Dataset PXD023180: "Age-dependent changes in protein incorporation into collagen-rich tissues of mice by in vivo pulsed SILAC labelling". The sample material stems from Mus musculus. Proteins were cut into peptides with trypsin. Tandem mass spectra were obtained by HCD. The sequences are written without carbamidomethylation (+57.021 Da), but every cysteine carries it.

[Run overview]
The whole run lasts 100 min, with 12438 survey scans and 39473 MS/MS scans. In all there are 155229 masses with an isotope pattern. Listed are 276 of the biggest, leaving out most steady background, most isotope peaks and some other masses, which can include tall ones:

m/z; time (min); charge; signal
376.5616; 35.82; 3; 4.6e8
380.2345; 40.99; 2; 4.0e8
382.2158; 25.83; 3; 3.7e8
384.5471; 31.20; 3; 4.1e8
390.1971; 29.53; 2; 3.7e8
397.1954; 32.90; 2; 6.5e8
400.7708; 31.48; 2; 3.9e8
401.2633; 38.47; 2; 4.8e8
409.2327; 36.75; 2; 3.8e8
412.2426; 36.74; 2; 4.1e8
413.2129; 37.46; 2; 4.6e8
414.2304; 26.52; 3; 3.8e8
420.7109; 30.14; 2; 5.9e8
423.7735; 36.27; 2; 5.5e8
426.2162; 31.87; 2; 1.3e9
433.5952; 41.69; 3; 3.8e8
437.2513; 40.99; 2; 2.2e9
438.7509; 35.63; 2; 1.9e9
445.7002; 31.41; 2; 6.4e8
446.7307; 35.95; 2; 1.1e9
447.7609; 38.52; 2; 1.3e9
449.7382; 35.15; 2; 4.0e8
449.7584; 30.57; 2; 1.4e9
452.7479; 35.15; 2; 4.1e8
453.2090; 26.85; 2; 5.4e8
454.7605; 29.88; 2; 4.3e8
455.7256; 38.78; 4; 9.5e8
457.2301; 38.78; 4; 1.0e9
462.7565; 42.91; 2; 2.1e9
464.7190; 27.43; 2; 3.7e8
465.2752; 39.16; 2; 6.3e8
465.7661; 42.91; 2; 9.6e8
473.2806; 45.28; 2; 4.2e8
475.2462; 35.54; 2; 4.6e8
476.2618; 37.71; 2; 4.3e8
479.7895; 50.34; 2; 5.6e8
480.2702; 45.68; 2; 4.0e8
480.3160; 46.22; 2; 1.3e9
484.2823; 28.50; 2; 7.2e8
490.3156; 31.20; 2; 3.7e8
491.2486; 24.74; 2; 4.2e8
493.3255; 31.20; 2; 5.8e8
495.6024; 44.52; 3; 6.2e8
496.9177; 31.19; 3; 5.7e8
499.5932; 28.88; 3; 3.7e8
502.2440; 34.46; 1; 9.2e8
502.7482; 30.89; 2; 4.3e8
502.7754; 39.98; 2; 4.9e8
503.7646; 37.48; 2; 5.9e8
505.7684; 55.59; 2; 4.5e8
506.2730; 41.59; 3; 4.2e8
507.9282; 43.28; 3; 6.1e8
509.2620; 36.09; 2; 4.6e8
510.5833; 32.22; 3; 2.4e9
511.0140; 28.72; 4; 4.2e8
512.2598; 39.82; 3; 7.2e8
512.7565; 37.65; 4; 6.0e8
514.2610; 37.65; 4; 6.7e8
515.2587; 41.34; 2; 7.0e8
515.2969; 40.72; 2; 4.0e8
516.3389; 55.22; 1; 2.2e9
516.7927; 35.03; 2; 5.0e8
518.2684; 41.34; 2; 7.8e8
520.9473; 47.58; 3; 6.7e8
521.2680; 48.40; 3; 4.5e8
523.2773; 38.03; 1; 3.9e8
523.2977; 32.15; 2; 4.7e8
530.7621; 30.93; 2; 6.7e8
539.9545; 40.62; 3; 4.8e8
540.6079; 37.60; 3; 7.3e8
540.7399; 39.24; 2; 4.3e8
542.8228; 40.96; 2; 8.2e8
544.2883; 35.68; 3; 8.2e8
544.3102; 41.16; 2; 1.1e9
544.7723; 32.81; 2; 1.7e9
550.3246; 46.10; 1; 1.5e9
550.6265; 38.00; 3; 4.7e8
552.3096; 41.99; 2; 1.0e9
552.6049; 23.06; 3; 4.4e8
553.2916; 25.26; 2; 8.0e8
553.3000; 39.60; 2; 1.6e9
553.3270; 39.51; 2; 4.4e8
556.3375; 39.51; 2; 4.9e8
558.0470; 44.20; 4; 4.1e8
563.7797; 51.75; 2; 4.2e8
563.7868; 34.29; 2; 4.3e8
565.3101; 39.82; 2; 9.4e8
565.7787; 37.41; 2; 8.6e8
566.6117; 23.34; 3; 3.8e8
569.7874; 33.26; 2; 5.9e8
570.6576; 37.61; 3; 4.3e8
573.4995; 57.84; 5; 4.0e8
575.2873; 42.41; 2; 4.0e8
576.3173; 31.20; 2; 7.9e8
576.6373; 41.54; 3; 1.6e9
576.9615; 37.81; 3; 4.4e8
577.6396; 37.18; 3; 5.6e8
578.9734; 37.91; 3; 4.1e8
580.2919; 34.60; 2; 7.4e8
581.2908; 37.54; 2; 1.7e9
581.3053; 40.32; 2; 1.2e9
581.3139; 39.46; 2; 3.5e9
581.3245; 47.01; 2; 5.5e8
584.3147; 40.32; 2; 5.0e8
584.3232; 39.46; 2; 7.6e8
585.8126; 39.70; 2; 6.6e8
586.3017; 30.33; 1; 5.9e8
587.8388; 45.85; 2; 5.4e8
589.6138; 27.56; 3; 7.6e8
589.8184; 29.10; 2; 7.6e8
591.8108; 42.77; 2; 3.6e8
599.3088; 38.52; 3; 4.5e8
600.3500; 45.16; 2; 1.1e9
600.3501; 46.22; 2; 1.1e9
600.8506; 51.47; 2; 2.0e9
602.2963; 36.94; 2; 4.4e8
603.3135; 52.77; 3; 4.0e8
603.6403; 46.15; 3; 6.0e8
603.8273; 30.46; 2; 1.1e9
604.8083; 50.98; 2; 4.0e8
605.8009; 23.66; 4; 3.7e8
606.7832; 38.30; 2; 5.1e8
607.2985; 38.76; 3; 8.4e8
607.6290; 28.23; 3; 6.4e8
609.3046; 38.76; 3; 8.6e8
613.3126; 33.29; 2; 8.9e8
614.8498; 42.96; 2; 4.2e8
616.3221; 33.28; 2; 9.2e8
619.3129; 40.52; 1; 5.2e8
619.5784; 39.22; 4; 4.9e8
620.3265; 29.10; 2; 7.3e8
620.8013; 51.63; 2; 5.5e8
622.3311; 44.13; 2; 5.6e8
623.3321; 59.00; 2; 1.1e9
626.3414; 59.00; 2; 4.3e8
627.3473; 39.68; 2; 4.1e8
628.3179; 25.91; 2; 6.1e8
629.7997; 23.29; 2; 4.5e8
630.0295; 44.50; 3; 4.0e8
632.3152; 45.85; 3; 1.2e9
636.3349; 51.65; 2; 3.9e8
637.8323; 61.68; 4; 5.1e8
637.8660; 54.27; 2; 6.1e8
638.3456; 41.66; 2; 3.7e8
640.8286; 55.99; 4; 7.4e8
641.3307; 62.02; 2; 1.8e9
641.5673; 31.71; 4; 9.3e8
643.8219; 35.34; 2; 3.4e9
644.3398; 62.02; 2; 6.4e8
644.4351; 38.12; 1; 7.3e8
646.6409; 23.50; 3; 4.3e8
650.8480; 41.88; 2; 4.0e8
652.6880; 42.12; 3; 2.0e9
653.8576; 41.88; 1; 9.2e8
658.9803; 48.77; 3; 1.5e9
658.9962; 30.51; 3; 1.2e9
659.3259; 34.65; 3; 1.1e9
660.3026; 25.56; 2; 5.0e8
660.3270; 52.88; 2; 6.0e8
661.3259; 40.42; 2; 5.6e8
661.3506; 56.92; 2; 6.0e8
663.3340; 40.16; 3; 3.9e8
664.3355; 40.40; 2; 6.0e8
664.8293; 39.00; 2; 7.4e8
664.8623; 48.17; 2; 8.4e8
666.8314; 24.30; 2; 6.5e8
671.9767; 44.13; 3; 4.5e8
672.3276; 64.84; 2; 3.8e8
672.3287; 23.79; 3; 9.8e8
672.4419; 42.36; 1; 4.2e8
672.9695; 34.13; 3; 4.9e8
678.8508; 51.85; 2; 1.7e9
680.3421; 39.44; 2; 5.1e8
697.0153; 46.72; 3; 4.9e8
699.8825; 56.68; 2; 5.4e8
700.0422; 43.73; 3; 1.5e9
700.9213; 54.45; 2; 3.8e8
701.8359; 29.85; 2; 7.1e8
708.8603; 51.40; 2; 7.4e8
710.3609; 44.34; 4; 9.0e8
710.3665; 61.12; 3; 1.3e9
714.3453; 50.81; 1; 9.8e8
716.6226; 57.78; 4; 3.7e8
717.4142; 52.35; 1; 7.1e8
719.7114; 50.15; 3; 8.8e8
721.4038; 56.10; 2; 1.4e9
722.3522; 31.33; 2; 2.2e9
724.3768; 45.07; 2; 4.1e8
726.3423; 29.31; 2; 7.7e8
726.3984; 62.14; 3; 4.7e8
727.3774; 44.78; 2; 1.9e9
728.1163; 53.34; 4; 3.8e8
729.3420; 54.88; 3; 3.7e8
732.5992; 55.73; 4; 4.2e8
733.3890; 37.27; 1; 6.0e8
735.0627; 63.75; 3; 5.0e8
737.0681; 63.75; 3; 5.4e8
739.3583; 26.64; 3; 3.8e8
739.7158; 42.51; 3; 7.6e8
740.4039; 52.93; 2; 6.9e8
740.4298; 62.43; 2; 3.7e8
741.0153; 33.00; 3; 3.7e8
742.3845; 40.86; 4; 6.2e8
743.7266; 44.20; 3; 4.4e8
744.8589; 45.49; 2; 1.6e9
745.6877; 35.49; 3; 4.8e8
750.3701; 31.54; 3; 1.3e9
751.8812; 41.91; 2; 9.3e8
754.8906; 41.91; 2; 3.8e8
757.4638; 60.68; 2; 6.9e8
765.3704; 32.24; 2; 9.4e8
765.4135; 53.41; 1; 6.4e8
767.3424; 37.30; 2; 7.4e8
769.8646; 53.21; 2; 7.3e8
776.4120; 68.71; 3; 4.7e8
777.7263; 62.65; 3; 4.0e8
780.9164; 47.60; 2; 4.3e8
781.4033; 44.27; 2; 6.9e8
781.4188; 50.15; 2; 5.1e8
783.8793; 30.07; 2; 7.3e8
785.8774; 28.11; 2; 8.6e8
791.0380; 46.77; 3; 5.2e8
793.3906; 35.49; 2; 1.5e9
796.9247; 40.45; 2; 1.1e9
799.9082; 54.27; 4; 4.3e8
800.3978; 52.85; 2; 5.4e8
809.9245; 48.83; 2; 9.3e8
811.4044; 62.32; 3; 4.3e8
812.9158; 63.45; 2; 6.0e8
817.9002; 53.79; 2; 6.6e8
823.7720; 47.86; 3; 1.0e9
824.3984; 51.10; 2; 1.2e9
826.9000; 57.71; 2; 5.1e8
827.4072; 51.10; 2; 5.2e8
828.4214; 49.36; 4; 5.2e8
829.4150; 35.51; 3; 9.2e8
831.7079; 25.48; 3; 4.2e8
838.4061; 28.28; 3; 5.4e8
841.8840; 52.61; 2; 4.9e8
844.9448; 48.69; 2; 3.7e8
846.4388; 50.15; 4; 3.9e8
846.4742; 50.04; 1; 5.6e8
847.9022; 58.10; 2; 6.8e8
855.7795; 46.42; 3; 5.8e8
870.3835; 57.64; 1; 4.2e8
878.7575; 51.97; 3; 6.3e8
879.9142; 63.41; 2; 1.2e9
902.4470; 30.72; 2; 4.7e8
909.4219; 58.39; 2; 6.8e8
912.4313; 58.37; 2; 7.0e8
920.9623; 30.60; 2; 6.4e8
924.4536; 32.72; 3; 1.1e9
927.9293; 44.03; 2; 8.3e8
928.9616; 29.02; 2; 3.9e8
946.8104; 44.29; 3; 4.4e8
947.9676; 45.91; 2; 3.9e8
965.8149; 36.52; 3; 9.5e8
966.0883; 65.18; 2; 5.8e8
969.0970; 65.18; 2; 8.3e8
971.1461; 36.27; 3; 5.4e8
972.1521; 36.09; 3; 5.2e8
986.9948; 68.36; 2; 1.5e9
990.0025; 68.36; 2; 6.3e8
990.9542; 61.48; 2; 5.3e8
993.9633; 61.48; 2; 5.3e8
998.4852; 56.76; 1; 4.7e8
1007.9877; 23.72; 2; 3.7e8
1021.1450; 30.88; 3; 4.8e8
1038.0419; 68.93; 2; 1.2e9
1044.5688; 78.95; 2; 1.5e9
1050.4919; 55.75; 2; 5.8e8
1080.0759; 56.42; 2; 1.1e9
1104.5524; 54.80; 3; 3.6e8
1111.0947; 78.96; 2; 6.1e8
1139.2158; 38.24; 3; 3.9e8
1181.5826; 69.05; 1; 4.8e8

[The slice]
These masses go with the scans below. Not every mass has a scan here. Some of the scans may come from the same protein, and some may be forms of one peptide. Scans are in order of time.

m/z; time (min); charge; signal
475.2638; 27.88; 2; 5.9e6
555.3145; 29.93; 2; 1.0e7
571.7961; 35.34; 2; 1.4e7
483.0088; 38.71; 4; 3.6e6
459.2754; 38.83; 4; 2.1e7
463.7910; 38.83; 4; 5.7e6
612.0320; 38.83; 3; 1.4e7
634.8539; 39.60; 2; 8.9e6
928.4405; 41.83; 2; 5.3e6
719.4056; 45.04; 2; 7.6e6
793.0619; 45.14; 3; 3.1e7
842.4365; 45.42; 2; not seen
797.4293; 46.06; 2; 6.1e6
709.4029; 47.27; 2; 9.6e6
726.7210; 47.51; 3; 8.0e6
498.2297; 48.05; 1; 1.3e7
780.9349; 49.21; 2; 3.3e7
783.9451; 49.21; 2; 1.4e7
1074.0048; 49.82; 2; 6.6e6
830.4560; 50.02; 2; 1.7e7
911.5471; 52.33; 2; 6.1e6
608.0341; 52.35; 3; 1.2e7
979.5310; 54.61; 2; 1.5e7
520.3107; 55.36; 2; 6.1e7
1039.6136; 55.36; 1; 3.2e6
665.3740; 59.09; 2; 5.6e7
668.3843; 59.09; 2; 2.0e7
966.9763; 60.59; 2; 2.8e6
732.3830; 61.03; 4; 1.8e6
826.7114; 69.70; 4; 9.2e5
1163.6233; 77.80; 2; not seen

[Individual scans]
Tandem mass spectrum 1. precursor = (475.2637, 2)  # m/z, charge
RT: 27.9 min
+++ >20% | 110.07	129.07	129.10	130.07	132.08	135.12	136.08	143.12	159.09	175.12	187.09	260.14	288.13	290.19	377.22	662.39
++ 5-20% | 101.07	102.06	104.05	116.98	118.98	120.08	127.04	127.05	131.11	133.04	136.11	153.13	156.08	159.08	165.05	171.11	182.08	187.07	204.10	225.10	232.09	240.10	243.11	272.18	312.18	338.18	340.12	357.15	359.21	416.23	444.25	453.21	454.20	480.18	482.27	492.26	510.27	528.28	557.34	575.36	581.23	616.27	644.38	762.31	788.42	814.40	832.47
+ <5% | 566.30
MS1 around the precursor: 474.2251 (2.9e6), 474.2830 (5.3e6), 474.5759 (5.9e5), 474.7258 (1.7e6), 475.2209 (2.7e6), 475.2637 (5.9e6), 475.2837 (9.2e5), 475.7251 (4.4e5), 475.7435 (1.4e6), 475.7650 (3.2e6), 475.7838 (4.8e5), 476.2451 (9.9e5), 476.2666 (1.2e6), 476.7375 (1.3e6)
Possible identities: {"TWSVVSHK(+6)": "99%"}
Source protein: Titin (Ttn, A2ASS6)
Peaks accounted for:
153.13 → y1
290.19 → y2
377.22 → y3
575.36 → y5
662.39 → y6
288.13 → b2
135.12 → y1-18
136.11 → y1-17
272.18 → y2-18
359.21 → y3-18
644.38 → y6-18
416.23 → y7-17^2+
357.15 → b3-18
260.14 → a2
110.07 → immonium H
159.09 → immonium W

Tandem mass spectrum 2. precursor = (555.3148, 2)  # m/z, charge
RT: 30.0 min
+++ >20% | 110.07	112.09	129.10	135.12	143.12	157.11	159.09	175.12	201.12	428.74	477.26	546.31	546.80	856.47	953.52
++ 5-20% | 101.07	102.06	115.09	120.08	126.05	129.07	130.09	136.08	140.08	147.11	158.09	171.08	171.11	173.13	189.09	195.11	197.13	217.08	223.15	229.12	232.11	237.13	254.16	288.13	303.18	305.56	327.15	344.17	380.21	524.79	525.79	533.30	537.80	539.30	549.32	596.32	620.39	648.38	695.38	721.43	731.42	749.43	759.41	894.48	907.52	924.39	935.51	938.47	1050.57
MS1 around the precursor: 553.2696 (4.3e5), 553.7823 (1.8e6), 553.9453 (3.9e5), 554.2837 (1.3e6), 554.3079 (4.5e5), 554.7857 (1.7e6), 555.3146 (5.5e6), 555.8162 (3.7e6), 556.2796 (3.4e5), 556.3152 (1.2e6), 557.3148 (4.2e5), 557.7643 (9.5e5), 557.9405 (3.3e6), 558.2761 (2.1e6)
Possible identities: {"RPPPTVTWR": "99%"}
Source protein: Titin (Ttn, A2ASS6)
Peaks accounted for:
175.12 → y1
759.41 → y6
380.21 → y6^2+
856.47 → y7
428.74 → y7^2+
953.52 → y8
477.26 → y8^2+
254.16 → b2
549.32 → b5
648.38 → b6
749.43 → b7
935.51 → b8
157.11 → y1-18
158.09 → y1-17
344.17 → y2-17
237.13 → b2-17
731.42 → b7-18
620.39 → a6
721.43 → a7
907.52 → a8
546.31 → precursor-18^2+
546.80 → precursor-17^2+
173.13 → int(TV-28)
195.11 → int(PP)
201.12 → int(TV)
288.13 → int(TW)
112.09 → immonium R-17
159.09 → immonium W

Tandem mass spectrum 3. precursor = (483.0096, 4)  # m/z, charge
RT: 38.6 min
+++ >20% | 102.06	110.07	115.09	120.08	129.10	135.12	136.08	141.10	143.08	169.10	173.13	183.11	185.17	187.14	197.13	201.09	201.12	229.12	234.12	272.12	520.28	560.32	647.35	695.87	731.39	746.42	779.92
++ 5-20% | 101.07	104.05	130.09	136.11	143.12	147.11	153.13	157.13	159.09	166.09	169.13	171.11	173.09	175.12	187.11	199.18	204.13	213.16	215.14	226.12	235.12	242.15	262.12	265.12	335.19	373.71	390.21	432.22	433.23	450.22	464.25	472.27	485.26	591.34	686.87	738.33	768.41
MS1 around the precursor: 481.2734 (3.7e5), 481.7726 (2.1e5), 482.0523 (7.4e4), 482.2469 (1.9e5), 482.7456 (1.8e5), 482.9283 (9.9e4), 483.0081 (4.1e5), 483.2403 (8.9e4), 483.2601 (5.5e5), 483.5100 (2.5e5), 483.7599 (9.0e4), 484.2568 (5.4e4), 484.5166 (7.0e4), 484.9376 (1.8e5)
Possible identities: {"AAEVPAPIRDLSMKDSTK": "99%"}
Source protein: Titin (Ttn, A2ASS6)
Peaks accounted for:
147.11 → y1
335.19 → y3
450.22 → y4
647.35 → y11^2+
695.87 → y12^2+
464.25 → y12^3+
731.39 → y13^2+
779.92 → y14^2+
520.28 → y14^3+
143.08 → b2
272.12 → b3
129.10 → y1-18
130.09 → y1-17
686.87 → y12-18^2+
115.09 → a2
102.06 → immonium E
104.05 → immonium M

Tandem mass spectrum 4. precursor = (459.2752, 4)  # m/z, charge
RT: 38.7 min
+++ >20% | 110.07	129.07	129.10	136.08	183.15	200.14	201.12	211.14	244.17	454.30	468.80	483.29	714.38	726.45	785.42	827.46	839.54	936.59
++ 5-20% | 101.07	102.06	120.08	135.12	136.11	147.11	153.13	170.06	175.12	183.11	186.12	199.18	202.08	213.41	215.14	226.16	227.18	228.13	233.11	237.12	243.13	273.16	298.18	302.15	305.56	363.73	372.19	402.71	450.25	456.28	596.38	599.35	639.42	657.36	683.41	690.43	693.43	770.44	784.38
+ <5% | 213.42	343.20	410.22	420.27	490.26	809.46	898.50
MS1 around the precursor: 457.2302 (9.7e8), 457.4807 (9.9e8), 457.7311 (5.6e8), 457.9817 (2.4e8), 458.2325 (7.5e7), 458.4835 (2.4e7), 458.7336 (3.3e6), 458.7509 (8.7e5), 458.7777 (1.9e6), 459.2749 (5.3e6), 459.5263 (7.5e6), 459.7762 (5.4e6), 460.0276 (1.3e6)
Possible identities: {"AGSNLKVDIPISGKPLPK": "99%"}
Source protein: Titin (Ttn, A2ASS6)
Peaks accounted for:
147.11 → y1
244.17 → y2
454.30 → y4
639.42 → y6
726.45 → y7
363.73 → y7^2+
839.54 → y8
420.27 → y8^2+
936.59 → y9
468.80 → y9^2+
129.07 → b2
785.42 → b8
898.50 → b9
129.10 → y1-18
226.16 → y2-18
101.07 → a2
273.16 → int(SGK)
298.18 → int(PIS)
343.20 → int(KVD)
372.19 → int(GSNL)
456.28 → int(LKVD)
483.29 → int(PISGK)

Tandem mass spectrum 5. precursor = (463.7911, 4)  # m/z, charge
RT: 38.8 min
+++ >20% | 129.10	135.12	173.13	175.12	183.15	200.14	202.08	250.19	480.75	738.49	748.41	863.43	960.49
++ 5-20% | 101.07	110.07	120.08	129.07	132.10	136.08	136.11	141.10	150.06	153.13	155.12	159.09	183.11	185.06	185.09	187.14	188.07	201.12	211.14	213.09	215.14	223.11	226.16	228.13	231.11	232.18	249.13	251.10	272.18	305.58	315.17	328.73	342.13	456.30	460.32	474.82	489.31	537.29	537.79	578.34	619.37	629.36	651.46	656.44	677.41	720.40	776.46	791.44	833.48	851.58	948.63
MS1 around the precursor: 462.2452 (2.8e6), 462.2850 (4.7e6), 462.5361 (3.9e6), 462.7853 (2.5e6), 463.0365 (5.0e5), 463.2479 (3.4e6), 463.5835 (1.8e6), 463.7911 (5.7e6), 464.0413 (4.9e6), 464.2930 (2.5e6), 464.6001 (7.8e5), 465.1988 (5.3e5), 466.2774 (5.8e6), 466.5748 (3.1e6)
Possible identities: {"AGSNLK(+6)VDIPISGK(+6)PLPK(+6)": "99%"}
Source protein: Titin (Ttn, A2ASS6)
Peaks accounted for:
153.13 → y1
250.19 → y2
460.32 → y4
651.46 → y6
738.49 → y7
851.58 → y8
948.63 → y9
474.82 → y9^2+
129.07 → b2
791.44 → b8
135.12 → y1-18
136.11 → y1-17
232.18 → y2-18
101.07 → a2

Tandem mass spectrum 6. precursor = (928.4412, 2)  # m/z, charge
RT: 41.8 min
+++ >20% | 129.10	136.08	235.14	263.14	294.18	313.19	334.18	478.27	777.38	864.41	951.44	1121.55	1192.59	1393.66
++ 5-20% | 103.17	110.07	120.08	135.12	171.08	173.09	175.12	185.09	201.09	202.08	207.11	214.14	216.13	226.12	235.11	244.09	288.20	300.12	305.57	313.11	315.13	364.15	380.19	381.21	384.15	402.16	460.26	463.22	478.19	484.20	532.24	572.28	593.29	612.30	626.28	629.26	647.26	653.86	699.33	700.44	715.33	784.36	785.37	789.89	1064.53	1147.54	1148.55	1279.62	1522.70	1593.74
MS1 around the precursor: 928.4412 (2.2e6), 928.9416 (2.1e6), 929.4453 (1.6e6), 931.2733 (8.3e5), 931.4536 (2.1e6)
Possible identities: {"VYAENSAGLSSPSDPSKF": "99%"}
Source protein: Titin (Ttn, A2ASS6)
Peaks accounted for:
294.18 → y2
381.21 → y3
478.27 → y4
593.29 → y5
777.38 → y7
864.41 → y8
951.44 → y9
1064.53 → y10
1121.55 → y11
1192.59 → y12
1279.62 → y13
1393.66 → y14
1522.70 → y15
1593.74 → y16
263.14 → b2
334.18 → b3
463.22 → b4
460.26 → y4-18
647.26 → b6-17
235.14 → a2
173.09 → int(AE-28)
185.09 → int(SP)
201.09 → int(AE)
202.08 → int(NS)
207.11 → int(YA-28)
216.13 → int(SK)
235.11 → int(YA)
244.09 → int(EN)
300.12 → int(PSD)
313.19 → int(PSK)
315.13 → int(AEN)
364.15 → int(YAE)
402.16 → int(AENS)
478.19 → int(YAEN)
484.20 → int(PSDPS)
612.30 → int(PSDPSK)
120.08 → immonium F
136.08 → immonium Y

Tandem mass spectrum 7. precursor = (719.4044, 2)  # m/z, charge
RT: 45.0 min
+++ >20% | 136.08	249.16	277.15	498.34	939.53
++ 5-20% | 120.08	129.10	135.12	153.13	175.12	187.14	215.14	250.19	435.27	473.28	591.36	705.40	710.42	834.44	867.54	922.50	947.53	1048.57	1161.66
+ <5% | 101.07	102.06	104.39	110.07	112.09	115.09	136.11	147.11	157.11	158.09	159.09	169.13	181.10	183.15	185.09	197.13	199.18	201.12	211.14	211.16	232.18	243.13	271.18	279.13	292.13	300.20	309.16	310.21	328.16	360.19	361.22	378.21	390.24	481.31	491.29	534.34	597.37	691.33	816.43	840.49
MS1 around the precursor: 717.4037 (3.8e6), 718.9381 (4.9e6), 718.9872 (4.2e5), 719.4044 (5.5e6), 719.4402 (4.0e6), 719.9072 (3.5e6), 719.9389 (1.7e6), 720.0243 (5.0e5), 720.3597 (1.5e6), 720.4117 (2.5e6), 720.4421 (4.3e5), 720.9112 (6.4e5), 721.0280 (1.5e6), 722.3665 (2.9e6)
Possible identities: {"YILTIENGVGQPK(+6)": "99%"}
Source protein: Titin (Ttn, A2ASS6)
Peaks accounted for:
153.13 → y1
250.19 → y2
435.27 → y4
534.34 → y5
591.36 → y6
705.40 → y7
834.44 → y8
947.53 → y9
1048.57 → y10
1161.66 → y11
277.15 → b2
390.24 → b3
491.29 → b4
135.12 → y1-18
136.11 → y1-17
232.18 → y2-18
361.22 → y3-17
816.43 → y8-18
473.28 → b4-18
249.16 → a2
187.14 → int(LT-28)
197.13 → int(LT-18)
215.14 → int(LT)
243.13 → int(IE)
328.16 → int(NGVG)
101.07 → immonium Q
102.06 → immonium E
136.08 → immonium Y

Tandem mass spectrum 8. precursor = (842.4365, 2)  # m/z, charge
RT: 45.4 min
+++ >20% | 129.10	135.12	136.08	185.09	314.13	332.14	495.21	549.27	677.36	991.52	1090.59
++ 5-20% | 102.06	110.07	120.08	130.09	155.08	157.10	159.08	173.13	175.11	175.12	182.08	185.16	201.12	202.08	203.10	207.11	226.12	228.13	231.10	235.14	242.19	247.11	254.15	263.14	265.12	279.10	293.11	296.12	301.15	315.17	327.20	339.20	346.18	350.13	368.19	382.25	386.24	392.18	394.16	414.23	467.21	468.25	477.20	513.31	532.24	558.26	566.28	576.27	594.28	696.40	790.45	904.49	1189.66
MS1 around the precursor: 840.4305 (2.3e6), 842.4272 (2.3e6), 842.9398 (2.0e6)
Possible identities: {"TTEYVVSNLKPGVNY": "99%"}
Source protein: Titin (Ttn, A2ASS6)
Peaks accounted for:
182.08 → y1
296.12 → y2
549.27 → y5
677.36 → y6
790.45 → y7
904.49 → y8
991.52 → y9
1090.59 → y10
1189.66 → y11
203.10 → b2
332.14 → b3
495.21 → b4
594.28 → b5
279.10 → y2-17
532.24 → y5-17
185.09 → b2-18
314.13 → b3-18
477.20 → b4-18
576.27 → b5-18
175.11 → a2
467.21 → a4
566.28 → a5
129.10 → int(GV-28)
155.08 → int(PG)
157.10 → int(GV)
202.08 → int(SN)
228.13 → int(NL)
231.10 → int(TE)
235.14 → int(YV-28)
242.19 → int(LK)
254.15 → int(PGV)
263.14 → int(YV)
265.12 → int(EY-28)
293.11 → int(EY)
301.15 → int(VSN)
315.17 → int(SNL)
368.19 → int(PGVN)
382.25 → int(KPGV)
392.18 → int(EYV)
394.16 → int(TEY)
414.23 → int(VSNL)
102.06 → immonium E
136.08 → immonium Y

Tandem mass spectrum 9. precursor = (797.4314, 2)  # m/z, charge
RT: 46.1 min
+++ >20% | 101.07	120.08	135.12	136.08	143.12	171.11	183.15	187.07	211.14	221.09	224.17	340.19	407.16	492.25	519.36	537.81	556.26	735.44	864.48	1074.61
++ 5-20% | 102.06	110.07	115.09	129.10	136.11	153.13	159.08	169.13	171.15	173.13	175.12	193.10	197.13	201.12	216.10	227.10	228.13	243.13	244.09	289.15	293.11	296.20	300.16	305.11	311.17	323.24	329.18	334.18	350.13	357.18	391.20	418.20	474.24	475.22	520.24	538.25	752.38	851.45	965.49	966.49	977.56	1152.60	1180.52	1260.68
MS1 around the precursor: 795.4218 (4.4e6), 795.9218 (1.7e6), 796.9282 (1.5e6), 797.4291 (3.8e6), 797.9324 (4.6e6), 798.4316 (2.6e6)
Possible identities: {"YGIGEPLESEPVVAK(+6)": "99%"}
Source protein: Titin (Ttn, A2ASS6)
Peaks accounted for:
153.13 → y1
224.17 → y2
323.24 → y3
519.36 → y5
735.44 → y7
864.48 → y8
977.56 → y9
1074.61 → y10
537.81 → y10^2+
1260.68 → y12
221.09 → b2
334.18 → b3
391.20 → b4
520.24 → b5
135.12 → y1-18
136.11 → y1-17
193.10 → a2
492.25 → a5
143.12 → int(GI-28)
159.08 → int(GE-28)
169.13 → int(PV-28)
171.11 → int(GI)
183.15 → int(PL-28)
187.07 → int(GE)
197.13 → int(PV)
211.14 → int(PL)
227.10 → int(EP)
228.13 → int(GIG)
243.13 → int(LE)
296.20 → int(PVV)
300.16 → int(IGE)
340.19 → int(EPL)
357.18 → int(GIGE)
556.26 → int(PLESE)
102.06 → immonium E
136.08 → immonium Y

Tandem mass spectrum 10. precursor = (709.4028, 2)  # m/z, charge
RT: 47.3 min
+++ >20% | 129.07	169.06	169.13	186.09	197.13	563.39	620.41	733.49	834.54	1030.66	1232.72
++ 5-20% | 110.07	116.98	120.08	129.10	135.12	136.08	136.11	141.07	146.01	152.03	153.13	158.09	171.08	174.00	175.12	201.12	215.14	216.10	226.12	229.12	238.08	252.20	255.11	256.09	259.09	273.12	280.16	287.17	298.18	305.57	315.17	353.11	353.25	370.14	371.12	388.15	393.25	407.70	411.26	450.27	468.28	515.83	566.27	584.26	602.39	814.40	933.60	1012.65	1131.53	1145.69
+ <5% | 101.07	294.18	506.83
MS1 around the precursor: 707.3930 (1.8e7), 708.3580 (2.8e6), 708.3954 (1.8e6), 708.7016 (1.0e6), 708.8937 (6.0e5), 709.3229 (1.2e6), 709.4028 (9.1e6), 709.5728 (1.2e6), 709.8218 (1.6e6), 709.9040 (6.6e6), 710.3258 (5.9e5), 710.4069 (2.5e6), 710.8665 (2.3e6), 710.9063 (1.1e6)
Possible identities: {"GQSDPVTIGPLTVK(+6)": "99%"}
Source protein: Titin (Ttn, A2ASS6)
Peaks accounted for:
153.13 → y1
252.20 → y2
353.25 → y3
563.39 → y5
620.41 → y6
733.49 → y7
834.54 → y8
933.60 → y9
1030.66 → y10
515.83 → y10^2+
1145.69 → y11
1232.72 → y12
186.09 → b2
273.12 → b3
388.15 → b4
584.26 → b6
135.12 → y1-18
136.11 → y1-17
602.39 → y6-18
1012.65 → y10-18
506.83 → y10-18^2+
169.06 → b2-17
255.11 → b3-18
256.09 → b3-17
370.14 → b4-18
371.12 → b4-17
158.09 → a2
169.13 → int(PV-28)
197.13 → int(PV)
201.12 → int(VT)
215.14 → int(TI)
216.10 → int(QS)
280.16 → int(PVT-18)
298.18 → int(PVT)
411.26 → int(PVTI)
468.28 → int(PVTIG)
101.07 → immonium Q

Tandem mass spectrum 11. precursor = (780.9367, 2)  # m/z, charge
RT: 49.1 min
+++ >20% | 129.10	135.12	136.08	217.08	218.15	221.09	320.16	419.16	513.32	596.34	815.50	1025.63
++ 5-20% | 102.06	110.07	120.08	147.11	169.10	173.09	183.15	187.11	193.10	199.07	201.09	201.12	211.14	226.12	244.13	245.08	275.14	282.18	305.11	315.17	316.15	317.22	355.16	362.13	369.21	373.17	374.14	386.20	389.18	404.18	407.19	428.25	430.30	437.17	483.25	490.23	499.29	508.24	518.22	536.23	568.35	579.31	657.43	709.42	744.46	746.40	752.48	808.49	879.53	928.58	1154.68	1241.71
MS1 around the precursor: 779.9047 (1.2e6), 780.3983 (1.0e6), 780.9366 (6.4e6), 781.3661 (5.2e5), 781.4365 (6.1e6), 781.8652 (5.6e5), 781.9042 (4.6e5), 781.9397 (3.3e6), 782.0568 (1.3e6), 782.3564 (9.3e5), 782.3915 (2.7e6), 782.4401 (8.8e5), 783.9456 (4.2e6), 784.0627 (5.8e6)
Possible identities: {"YGVSEPLASNIIVAK": "99%"}
Source protein: Titin (Ttn, A2ASS6)
Peaks accounted for:
147.11 → y1
218.15 → y2
317.22 → y3
430.30 → y4
657.43 → y6
744.46 → y7
815.50 → y8
928.58 → y9
1025.63 → y10
513.32 → y10^2+
1154.68 → y11
1241.71 → y12
221.09 → b2
320.16 → b3
407.19 → b4
536.23 → b5
129.10 → y1-18
201.12 → y2-17
389.18 → b4-18
518.22 → b5-18
193.10 → a2
508.24 → a5
169.10 → int(VS-18)
183.15 → int(PL-28)
187.11 → int(VS)
199.07 → int(SE-18)
211.14 → int(PL)
217.08 → int(SE)
226.12 → int(GVS-18)
244.13 → int(GVS)
282.18 → int(PLA)
315.17 → int(SNI)
316.15 → int(VSE)
369.21 → int(PLAS)
373.17 → int(GVSE)
386.20 → int(LASN)
428.25 → int(SNII)
483.25 → int(PLASN)
596.34 → int(PLASNI)
102.06 → immonium E
136.08 → immonium Y

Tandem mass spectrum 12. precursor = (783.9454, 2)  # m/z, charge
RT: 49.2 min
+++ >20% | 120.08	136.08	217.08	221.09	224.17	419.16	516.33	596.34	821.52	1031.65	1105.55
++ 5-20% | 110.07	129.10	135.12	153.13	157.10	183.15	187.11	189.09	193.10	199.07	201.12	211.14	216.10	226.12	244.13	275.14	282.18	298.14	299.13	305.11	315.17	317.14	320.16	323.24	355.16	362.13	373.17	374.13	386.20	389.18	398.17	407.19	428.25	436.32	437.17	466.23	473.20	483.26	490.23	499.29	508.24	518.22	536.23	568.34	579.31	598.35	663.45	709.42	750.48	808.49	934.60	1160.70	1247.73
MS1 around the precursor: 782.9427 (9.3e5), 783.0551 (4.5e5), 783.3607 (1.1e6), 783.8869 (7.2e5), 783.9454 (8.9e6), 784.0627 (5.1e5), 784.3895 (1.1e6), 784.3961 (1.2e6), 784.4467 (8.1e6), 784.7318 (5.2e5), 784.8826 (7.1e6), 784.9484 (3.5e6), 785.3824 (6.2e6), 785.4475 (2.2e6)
Compared with scan 11, the neutral mass is about 6.02 Da heavier. Shared peaks include that scan's b2, b3, b4 and b5. Shifted by that mass: scan 11's y1 to 153.13, y2 to 224.17, y3 to 323.24, y4 to 436.32, y6 to 663.45.
Possible identities: {"YGVSEPLASNIIVAK(+6)": "99%"}
Source protein: Titin (Ttn, A2ASS6)
Peaks accounted for:
153.13 → y1
224.17 → y2
323.24 → y3
436.32 → y4
663.45 → y6
750.48 → y7
821.52 → y8
934.60 → y9
1031.65 → y10
516.33 → y10^2+
1160.70 → y11
1247.73 → y12
221.09 → b2
320.16 → b3
407.19 → b4
536.23 → b5
135.12 → y1-18
389.18 → b4-18
518.22 → b5-18
193.10 → a2
508.24 → a5
129.10 → int(GV-28)
157.10 → int(GV)
183.15 → int(PL-28)
187.11 → int(VS)
189.09 → int(SE-28)
199.07 → int(SE-18)
211.14 → int(PL)
217.08 → int(SE)
226.12 → int(GVS-18)
244.13 → int(GVS)
282.18 → int(PLA)
315.17 → int(SNI)
373.17 → int(GVSE)
386.20 → int(LASN)
428.25 → int(SNII)
483.26 → int(PLASN)
596.34 → int(PLASNI)
136.08 → immonium Y

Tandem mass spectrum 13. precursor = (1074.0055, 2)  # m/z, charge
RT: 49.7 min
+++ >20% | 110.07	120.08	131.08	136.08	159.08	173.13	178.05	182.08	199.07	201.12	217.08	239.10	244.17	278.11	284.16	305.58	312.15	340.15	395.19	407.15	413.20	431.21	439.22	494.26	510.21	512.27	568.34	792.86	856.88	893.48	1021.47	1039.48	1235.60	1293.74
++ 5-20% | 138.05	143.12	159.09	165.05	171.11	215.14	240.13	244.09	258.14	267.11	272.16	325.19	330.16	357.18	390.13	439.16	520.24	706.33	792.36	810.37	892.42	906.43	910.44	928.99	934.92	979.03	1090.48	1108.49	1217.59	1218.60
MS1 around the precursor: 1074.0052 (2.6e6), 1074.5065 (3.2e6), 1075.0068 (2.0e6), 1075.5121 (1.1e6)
Possible identities: {"ESITVGWHEPVSNGGSAVTGY": "99%"}
Source protein: Titin (Ttn, A2ASS6)
Peaks accounted for:
182.08 → y1
239.10 → y2
340.15 → y3
439.22 → y4
217.08 → b2
330.16 → b3
431.21 → b4
910.44 → b8
1039.48 → b9
1235.60 → b11
199.07 → b2-18
312.15 → b3-18
413.20 → b4-18
512.27 → b5-18
892.42 → b8-18
1021.47 → b9-18
1217.59 → b11-18
810.37 → b16-18^2+
131.08 → int(SA-28)
143.12 → int(AV-28)
159.08 → int(SA)
171.11 → int(AV)
173.13 → int(SI-28)
201.12 → int(SI)
215.14 → int(IT)
240.13 → int(TVG-18)
258.14 → int(TVG)
267.11 → int(HE)
272.16 → int(AVT)
284.16 → int(PVS)
510.21 → int(GWHE)
110.07 → immonium H
136.08 → immonium Y
159.09 → immonium W
1218.60 → b11-18 isotope

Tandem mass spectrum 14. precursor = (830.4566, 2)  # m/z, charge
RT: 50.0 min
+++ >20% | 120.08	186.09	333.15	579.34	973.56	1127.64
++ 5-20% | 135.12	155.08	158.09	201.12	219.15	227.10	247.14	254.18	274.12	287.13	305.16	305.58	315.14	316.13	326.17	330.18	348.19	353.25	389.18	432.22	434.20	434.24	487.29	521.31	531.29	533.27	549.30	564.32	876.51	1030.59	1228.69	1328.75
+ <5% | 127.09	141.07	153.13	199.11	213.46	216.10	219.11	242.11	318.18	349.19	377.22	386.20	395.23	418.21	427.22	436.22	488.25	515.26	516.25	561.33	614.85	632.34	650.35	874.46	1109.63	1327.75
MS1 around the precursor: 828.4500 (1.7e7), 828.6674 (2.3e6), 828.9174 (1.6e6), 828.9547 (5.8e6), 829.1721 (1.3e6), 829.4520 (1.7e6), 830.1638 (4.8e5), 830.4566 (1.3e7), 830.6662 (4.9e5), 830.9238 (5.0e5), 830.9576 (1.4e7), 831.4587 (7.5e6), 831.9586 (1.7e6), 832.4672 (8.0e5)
Possible identities: {"NAFVTPGPPSIPEVTK(+6)": "99%"}
Source protein: Titin (Ttn, A2ASS6)
Peaks accounted for:
153.13 → y1
254.18 → y2
353.25 → y3
579.34 → y5
876.51 → y8
973.56 → y9
487.29 → y9^2+
1030.59 → y10
1127.64 → y11
564.32 → y11^2+
1228.69 → y12
614.85 → y12^2+
1327.75 → y13
186.09 → b2
333.15 → b3
432.22 → b4
533.27 → b5
135.12 → y1-18
561.33 → y5-18
1109.63 → y11-18
315.14 → b3-18
316.13 → b3-17
515.26 → b5-18
516.25 → b5-17
158.09 → a2
305.16 → a3
127.09 → int(PG-28)
155.08 → int(PG)
199.11 → int(TP)
201.12 → int(VT)
219.11 → int(AF)
219.15 → int(FV-28)
227.10 → int(PE)
247.14 → int(FV)
318.18 → int(AFV)
326.17 → int(PEV)
330.18 → int(FVT-18)
348.19 → int(FVT)
349.19 → int(PGPP)
395.23 → int(PPSI)
427.22 → int(SIPE)
436.22 → int(PGPPS)
549.30 → int(PGPPSI)
120.08 → immonium F
1328.75 → y13 isotope

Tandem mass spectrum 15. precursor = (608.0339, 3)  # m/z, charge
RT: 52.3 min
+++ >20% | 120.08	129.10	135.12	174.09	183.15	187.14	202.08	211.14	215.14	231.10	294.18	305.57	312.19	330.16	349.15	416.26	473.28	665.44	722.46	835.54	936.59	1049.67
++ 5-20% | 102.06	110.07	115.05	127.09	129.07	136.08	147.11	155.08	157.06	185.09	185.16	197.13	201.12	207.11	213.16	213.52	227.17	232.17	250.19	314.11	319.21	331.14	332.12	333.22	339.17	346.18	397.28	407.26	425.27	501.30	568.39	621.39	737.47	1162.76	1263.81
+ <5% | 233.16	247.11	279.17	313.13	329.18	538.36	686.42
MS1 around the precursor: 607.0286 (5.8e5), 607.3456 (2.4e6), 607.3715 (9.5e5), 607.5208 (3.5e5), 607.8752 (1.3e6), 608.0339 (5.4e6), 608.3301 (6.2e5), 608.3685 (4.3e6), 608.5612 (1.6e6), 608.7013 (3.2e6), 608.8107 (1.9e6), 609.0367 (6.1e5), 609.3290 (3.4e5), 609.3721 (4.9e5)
Possible identities: {"NSFPITIITLGPPSK(+6)PK(+6)": "99%"}
Source protein: Titin (Ttn, A2ASS6)
Peaks accounted for:
250.19 → y2
568.39 → y5
665.44 → y6
333.22 → y6^2+
722.46 → y7
835.54 → y8
936.59 → y9
1049.67 → y10
1162.76 → y11
1263.81 → y12
737.47 → y14^2+
202.08 → b2
349.15 → b3
135.12 → y1-18
232.17 → y2-18
331.14 → b3-18
332.12 → b3-17
174.09 → a2
127.09 → int(GP-28)
155.08 → int(GP)
183.15 → int(PI-28)
185.09 → int(PS)
187.14 → int(IT-28)
197.13 → int(IT-18)
211.14 → int(PI)
215.14 → int(IT)
227.17 → int(II)
294.18 → int(PIT-18)
312.19 → int(PIT)
319.21 → int(PSK(+6))
339.17 → int(GPPS)
416.26 → int(PPSK(+6))
425.27 → int(PITI)
538.36 → int(PITII)
120.08 → immonium F

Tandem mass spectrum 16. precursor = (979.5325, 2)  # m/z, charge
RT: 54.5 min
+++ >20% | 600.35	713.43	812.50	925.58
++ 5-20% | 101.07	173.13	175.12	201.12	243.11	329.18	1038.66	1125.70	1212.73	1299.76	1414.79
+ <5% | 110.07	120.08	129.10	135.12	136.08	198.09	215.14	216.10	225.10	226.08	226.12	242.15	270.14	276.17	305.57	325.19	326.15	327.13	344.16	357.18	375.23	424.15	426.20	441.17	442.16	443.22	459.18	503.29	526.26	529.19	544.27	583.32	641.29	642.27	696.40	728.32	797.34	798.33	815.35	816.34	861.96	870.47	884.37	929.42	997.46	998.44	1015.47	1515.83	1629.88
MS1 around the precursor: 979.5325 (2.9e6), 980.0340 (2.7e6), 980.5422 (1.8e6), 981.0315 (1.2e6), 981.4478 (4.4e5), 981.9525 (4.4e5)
Possible identities: {"SIQNTDSSSLLVIPQVTR": "99%"}
Source protein: Titin (Ttn, A2ASS6)
Peaks accounted for:
175.12 → y1
276.17 → y2
375.23 → y3
503.29 → y4
600.35 → y5
713.43 → y6
812.50 → y7
925.58 → y8
1038.66 → y9
1125.70 → y10
1212.73 → y11
1299.76 → y12
1414.79 → y13
1515.83 → y14
1629.88 → y15
201.12 → b2
329.18 → b3
443.22 → b4
544.27 → b5
583.32 → y5-17
696.40 → y6-17
870.47 → y16-18^2+
426.20 → b4-17
526.26 → b5-18
641.29 → b6-18
642.27 → b6-17
728.32 → b7-18
815.35 → b8-18
816.34 → b8-17
1015.47 → b10-18
173.13 → a2
198.09 → int(NT-18)
216.10 → int(NT)
226.12 → int(PQ)
242.15 → int(IQ)
243.11 → int(QN)
325.19 → int(PQV)
326.15 → int(QNT-18)
344.16 → int(QNT)
459.18 → int(QNTD)
101.07 → immonium Q

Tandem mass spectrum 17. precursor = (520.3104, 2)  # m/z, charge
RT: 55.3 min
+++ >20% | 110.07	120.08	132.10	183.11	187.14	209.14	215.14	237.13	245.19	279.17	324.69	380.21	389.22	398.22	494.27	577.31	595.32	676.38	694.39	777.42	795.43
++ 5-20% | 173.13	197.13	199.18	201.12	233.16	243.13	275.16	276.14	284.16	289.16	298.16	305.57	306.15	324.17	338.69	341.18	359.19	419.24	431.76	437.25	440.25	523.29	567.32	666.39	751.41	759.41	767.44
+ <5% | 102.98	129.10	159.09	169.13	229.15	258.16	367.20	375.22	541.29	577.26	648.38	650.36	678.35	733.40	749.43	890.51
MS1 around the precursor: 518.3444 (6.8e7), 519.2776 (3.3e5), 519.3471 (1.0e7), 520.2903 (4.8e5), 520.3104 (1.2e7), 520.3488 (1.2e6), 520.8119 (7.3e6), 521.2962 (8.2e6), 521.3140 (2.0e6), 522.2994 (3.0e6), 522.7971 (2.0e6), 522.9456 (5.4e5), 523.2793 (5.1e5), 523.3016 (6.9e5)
Possible identities: {"HVSLGTVTLL": "99%"}
Source protein: Titin (Ttn, A2ASS6)
Peaks accounted for:
132.10 → y1
245.19 → y2
237.13 → b2
324.17 → b3
437.25 → b4
494.27 → b5
595.32 → b6
298.16 → b6^2+
694.39 → b7
795.43 → b8
398.22 → b8^2+
306.15 → b3-18
419.24 → b4-18
577.31 → b6-18
289.16 → b6-18^2+
676.38 → b7-18
338.69 → b7-18^2+
777.42 → b8-18
389.22 → b8-18^2+
890.51 → b9-18
209.14 → a2
567.32 → a6
666.39 → a7
767.44 → a8
173.13 → int(SL-28)
183.11 → int(SL-18)
187.14 → int(TL-28)
197.13 → int(TL-18)
201.12 → int(SL)
215.14 → int(TL)
359.19 → int(SLGT)
110.07 → immonium H

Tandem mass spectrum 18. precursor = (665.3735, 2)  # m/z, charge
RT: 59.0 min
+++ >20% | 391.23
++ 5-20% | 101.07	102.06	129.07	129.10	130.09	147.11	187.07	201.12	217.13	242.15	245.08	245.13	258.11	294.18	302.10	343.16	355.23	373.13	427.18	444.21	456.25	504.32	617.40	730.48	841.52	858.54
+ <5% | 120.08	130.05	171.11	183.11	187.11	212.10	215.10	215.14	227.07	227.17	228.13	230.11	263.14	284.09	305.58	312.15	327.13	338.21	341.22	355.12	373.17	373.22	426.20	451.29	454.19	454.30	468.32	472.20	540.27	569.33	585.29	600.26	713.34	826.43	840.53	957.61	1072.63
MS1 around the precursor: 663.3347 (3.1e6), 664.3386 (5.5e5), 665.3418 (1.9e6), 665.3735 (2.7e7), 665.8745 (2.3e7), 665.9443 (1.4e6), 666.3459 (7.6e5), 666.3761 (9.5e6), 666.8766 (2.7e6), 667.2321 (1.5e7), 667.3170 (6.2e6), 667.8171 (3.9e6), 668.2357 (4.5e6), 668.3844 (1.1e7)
Possible identities: {"AGEDVQLLIPFK": "99%"}
Source protein: Titin (Ttn, A2ASS6)
Peaks accounted for:
147.11 → y1
294.18 → y2
391.23 → y3
504.32 → y4
617.40 → y5
730.48 → y6
858.54 → y7
957.61 → y8
1072.63 → y9
129.07 → b2
258.11 → b3
373.13 → b4
472.20 → b5
600.26 → b6
713.34 → b7
826.43 → b8
129.10 → y1-18
130.09 → y1-17
373.22 → y3-18
841.52 → y7-17
355.12 → b4-18
454.19 → b5-18
101.07 → a2
230.11 → a3
444.21 → a5
187.07 → int(GE)
187.11 → int(DV-28)
215.10 → int(DV)
217.13 → int(PF-28)
227.07 → int(ED-18)
227.17 → int(LL)
228.13 → int(VQ)
242.15 → int(QL)
245.08 → int(ED)
245.13 → int(PF)
284.09 → int(GED-18)
302.10 → int(GED)
341.22 → int(VQL)
343.16 → int(DVQ)
355.23 → int(QLL)
454.30 → int(VQLL)
456.25 → int(DVQL)
468.32 → int(QLLI)
102.06 → immonium E
120.08 → immonium F

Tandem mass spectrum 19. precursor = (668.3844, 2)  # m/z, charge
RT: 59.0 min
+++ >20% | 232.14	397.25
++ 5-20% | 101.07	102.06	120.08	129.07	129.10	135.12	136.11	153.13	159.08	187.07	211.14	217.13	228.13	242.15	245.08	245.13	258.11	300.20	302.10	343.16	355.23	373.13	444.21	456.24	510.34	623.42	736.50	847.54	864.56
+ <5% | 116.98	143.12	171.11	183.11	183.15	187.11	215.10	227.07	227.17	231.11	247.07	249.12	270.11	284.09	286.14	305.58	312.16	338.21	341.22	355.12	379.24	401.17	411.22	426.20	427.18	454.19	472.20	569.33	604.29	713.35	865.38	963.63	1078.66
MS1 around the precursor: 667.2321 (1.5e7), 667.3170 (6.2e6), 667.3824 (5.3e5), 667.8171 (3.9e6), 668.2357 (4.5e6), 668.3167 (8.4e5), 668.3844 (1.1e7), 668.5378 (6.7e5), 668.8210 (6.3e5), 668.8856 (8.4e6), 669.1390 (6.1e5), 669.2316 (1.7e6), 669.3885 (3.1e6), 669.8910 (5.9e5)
Against scan 18, the neutral mass is about 6.02 Da heavier. Recurring here: scan 18's b2, b3, b4, b5 and b7. Shifted by that mass: scan 18's y1 to 153.13, y2 to 300.20, y3 to 397.25, y4 to 510.34, y5 to 623.42.
Possible identities: {"AGEDVQLLIPFK(+6)": "99%"}
Source protein: Titin (Ttn, A2ASS6)
Peaks accounted for:
153.13 → y1
300.20 → y2
397.25 → y3
510.34 → y4
623.42 → y5
736.50 → y6
864.56 → y7
963.63 → y8
1078.66 → y9
129.07 → b2
258.11 → b3
373.13 → b4
472.20 → b5
713.35 → b7
135.12 → y1-18
136.11 → y1-17
379.24 → y3-18
847.54 → y7-17
355.12 → b4-18
454.19 → b5-18
101.07 → a2
444.21 → a5
159.08 → int(GE-28)
183.15 → int(IP-28)
187.07 → int(GE)
187.11 → int(DV-28)
211.14 → int(IP)
215.10 → int(DV)
217.13 → int(PF-28)
227.07 → int(ED-18)
227.17 → int(LL)
228.13 → int(VQ)
242.15 → int(QL)
245.08 → int(ED)
245.13 → int(PF)
284.09 → int(GED-18)
302.10 → int(GED)
341.22 → int(VQL)
343.16 → int(DVQ)
355.23 → int(QLL)
401.17 → int(GEDV)
456.24 → int(DVQL)
102.06 → immonium E
120.08 → immonium F

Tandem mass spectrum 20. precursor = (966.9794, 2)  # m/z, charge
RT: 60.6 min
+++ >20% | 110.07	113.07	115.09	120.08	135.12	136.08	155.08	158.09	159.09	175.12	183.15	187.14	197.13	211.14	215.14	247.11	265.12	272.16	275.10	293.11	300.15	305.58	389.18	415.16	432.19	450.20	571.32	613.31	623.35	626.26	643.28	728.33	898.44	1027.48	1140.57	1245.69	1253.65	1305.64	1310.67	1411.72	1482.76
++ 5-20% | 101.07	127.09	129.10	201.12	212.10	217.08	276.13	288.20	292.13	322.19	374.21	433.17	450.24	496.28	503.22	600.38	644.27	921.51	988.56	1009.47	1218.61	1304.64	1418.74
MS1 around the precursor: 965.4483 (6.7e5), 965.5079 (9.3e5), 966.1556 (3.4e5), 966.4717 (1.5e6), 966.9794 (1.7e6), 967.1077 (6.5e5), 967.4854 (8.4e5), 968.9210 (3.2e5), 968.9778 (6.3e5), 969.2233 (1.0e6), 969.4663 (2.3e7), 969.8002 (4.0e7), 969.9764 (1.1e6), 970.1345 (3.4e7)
Possible identities: {"EYRATGLIEGLDYQFR isolated at M+2": "90%"}
Source protein: Titin (Ttn, A2ASS6)
Peaks accounted for:
175.12 → y1
322.19 → y2
450.24 → y3
613.31 → y4
728.33 → y5
898.44 → y7
1027.48 → y8
1140.57 → y9
1253.65 → y10
1310.67 → y11
1411.72 → y12
1482.76 → y13
293.11 → b2
158.09 → y1-17
1009.47 → y8-18
275.10 → b2-18
432.19 → b3-17
503.22 → b4-17
265.12 → a2
272.16 → int(TGL)
276.13 → int(QF)
292.13 → int(YQ)
300.15 → int(IEG)
101.07 → immonium Q
120.08 → immonium F
136.08 → immonium Y

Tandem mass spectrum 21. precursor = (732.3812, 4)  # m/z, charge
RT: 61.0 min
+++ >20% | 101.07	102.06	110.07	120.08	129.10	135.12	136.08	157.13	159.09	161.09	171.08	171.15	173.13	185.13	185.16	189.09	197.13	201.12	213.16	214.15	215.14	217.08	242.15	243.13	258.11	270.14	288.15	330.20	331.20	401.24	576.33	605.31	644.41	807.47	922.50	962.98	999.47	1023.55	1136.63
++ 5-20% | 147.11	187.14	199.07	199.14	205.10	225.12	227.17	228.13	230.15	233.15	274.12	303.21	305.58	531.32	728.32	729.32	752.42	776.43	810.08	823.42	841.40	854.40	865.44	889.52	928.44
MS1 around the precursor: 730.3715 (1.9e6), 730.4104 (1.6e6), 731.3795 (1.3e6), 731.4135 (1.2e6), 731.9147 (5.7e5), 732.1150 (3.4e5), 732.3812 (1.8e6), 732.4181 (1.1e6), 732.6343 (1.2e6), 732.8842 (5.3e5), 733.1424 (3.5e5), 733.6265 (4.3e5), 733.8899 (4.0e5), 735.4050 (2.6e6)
Possible identities: {"TSVVLSWTKPDFDGGSIITDYLVERK": "90%"}
Source protein: Titin (Ttn, A2ASS6)
Peaks accounted for:
147.11 → y1
303.21 → y2
531.32 → y4
644.41 → y5
807.47 → y6
922.50 → y7
1023.55 → y8
1136.63 → y9
962.98 → y17^2+
189.09 → b2
288.15 → b3
129.10 → y1-18
171.08 → b2-18
270.14 → b3-18
161.09 → a2
102.06 → immonium E
120.08 → immonium F
136.08 → immonium Y
159.09 → immonium W

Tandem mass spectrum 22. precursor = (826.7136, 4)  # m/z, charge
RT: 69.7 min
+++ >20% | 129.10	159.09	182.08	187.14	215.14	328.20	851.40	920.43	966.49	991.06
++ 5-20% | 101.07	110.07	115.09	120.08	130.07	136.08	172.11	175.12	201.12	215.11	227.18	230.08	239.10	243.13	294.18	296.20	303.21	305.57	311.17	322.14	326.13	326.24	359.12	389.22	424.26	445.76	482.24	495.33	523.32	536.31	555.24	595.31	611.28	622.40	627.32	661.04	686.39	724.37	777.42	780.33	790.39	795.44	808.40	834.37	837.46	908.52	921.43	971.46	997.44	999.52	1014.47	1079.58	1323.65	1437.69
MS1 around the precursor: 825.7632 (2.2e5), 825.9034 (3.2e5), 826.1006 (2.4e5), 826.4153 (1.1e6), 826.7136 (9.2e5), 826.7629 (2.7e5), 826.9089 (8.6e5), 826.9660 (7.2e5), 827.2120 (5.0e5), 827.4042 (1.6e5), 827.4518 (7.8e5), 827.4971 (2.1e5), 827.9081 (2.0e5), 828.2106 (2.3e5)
Possible identities: {"HVSLGTVTLLWDPPLIDGGSPIINYVIEKR isolated at M+1": "60%", "other": "40%"}
Source protein: Titin (Ttn, A2ASS6), if the peptide is right
Peaks accounted for:
175.12 → y1
303.21 → y2
837.46 → y15^2+
991.06 → y18^2+
661.04 → y18^3+
795.44 → b8
908.52 → b9
686.39 → y12-17^2+
777.42 → b8-18
389.22 → b8-18^2+
445.76 → b9-18^2+
230.08 → int(DGG)
536.31 → int(PPLID)
110.07 → immonium H
136.08 → immonium Y
159.09 → immonium W

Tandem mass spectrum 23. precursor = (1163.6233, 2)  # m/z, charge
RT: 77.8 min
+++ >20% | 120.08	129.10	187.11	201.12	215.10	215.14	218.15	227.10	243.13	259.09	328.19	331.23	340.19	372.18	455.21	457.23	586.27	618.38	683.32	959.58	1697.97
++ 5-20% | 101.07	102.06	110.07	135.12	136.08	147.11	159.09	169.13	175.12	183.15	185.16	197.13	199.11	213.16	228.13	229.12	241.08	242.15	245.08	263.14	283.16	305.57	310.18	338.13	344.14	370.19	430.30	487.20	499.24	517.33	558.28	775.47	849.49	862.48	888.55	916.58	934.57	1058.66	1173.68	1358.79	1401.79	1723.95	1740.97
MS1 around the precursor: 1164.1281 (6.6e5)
Possible identities: {"DVLEEPEIDLDVALR(cit)TSVIAK": "90%"}
Source protein: Titin (Ttn, A2ASS6)
Peaks accounted for:
147.11 → y1
218.15 → y2
331.23 → y3
430.30 → y4
517.33 → y5
618.38 → y6
775.47 → y7
888.55 → y8
959.58 → y9
1058.66 → y10
1173.68 → y11
1401.79 → y13
1740.97 → y16
215.10 → b2
328.19 → b3
457.23 → b4
586.27 → b5
683.32 → b6
129.10 → y1-18
201.12 → y2-17
1723.95 → y16-17
862.48 → y16-17^2+
310.18 → b3-18
187.11 → a2
558.28 → a5
185.16 → int(VL-28)
199.11 → int(EP-28)
213.16 → int(VL)
215.14 → int(LE-28)
227.10 → int(EP)
229.12 → int(ID)
241.08 → int(EE-18)
243.13 → int(LE)
259.09 → int(EE)
340.19 → int(PEI)
344.14 → int(DLD)
372.18 → int(LEE)
455.21 → int(PEID)
102.06 → immonium E

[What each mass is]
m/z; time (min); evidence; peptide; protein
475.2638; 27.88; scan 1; TWSVVSHK(+6); Ttn
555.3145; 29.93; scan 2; RPPPTVTWR; Ttn
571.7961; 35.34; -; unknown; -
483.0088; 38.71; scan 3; AAEVPAPIRDLSMKDSTK; Ttn
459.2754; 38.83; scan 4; AGSNLKVDIPISGKPLPK; Ttn
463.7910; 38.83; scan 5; AGSNLK(+6)VDIPISGK(+6)PLPK(+6); Ttn
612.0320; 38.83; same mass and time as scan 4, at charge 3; AGSNLKVDIPISGKPLPK; Ttn
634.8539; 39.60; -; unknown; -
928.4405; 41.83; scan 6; VYAENSAGLSSPSDPSKF; Ttn
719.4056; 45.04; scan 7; YILTIENGVGQPK(+6); Ttn
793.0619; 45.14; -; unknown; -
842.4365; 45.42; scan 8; TTEYVVSNLKPGVNY; Ttn
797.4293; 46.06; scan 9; YGIGEPLESEPVVAK(+6); Ttn
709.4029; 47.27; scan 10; GQSDPVTIGPLTVK(+6); Ttn
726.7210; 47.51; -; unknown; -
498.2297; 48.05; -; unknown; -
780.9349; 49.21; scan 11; YGVSEPLASNIIVAK; Ttn
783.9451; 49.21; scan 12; YGVSEPLASNIIVAK(+6); Ttn
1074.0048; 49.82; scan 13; ESITVGWHEPVSNGGSAVTGY; Ttn
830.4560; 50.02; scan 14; NAFVTPGPPSIPEVTK(+6); Ttn
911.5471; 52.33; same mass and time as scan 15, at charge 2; NSFPITIITLGPPSK(+6)PK(+6); Ttn
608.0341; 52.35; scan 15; NSFPITIITLGPPSK(+6)PK(+6); Ttn
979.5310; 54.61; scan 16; SIQNTDSSSLLVIPQVTR; Ttn
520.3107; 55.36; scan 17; HVSLGTVTLL; Ttn
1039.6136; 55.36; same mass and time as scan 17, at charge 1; HVSLGTVTLL; Ttn
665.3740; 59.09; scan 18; AGEDVQLLIPFK; Ttn
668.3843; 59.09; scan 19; AGEDVQLLIPFK(+6); Ttn
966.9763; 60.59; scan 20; EYRATGLIEGLDYQFR isolated at M+2; Ttn
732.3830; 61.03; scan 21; TSVVLSWTKPDFDGGSIITDYLVERK; Ttn
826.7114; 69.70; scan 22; HVSLGTVTLLWDPPLIDGGSPIINYVIEKR isolated at M+1 (uncertain); Ttn, if the peptide is right
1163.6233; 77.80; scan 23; DVLEEPEIDLDVALR(cit)TSVIAK; Ttn

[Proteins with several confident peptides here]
- Scans 1, 2, 3, 4, 5, 6, 7, 8, 9, 10, 11, 12, 13, 14, 15, 16, 17, 18, 19, 20, 21 and 23: 19 peptides of Titin (Ttn, A2ASS6). These scans cover residues 28279-28296, 28473-28493, 28835-28865, 29013-29027, 29053-29085, 29087-29095, 29108-29125, 29131-29143, 29165-29174, 29200-29207, 29248-29291, 29331-29344, 29434-29450, 29526-29540 and 29604-29637 of its 35213 residues. Scan 22 may belong here too.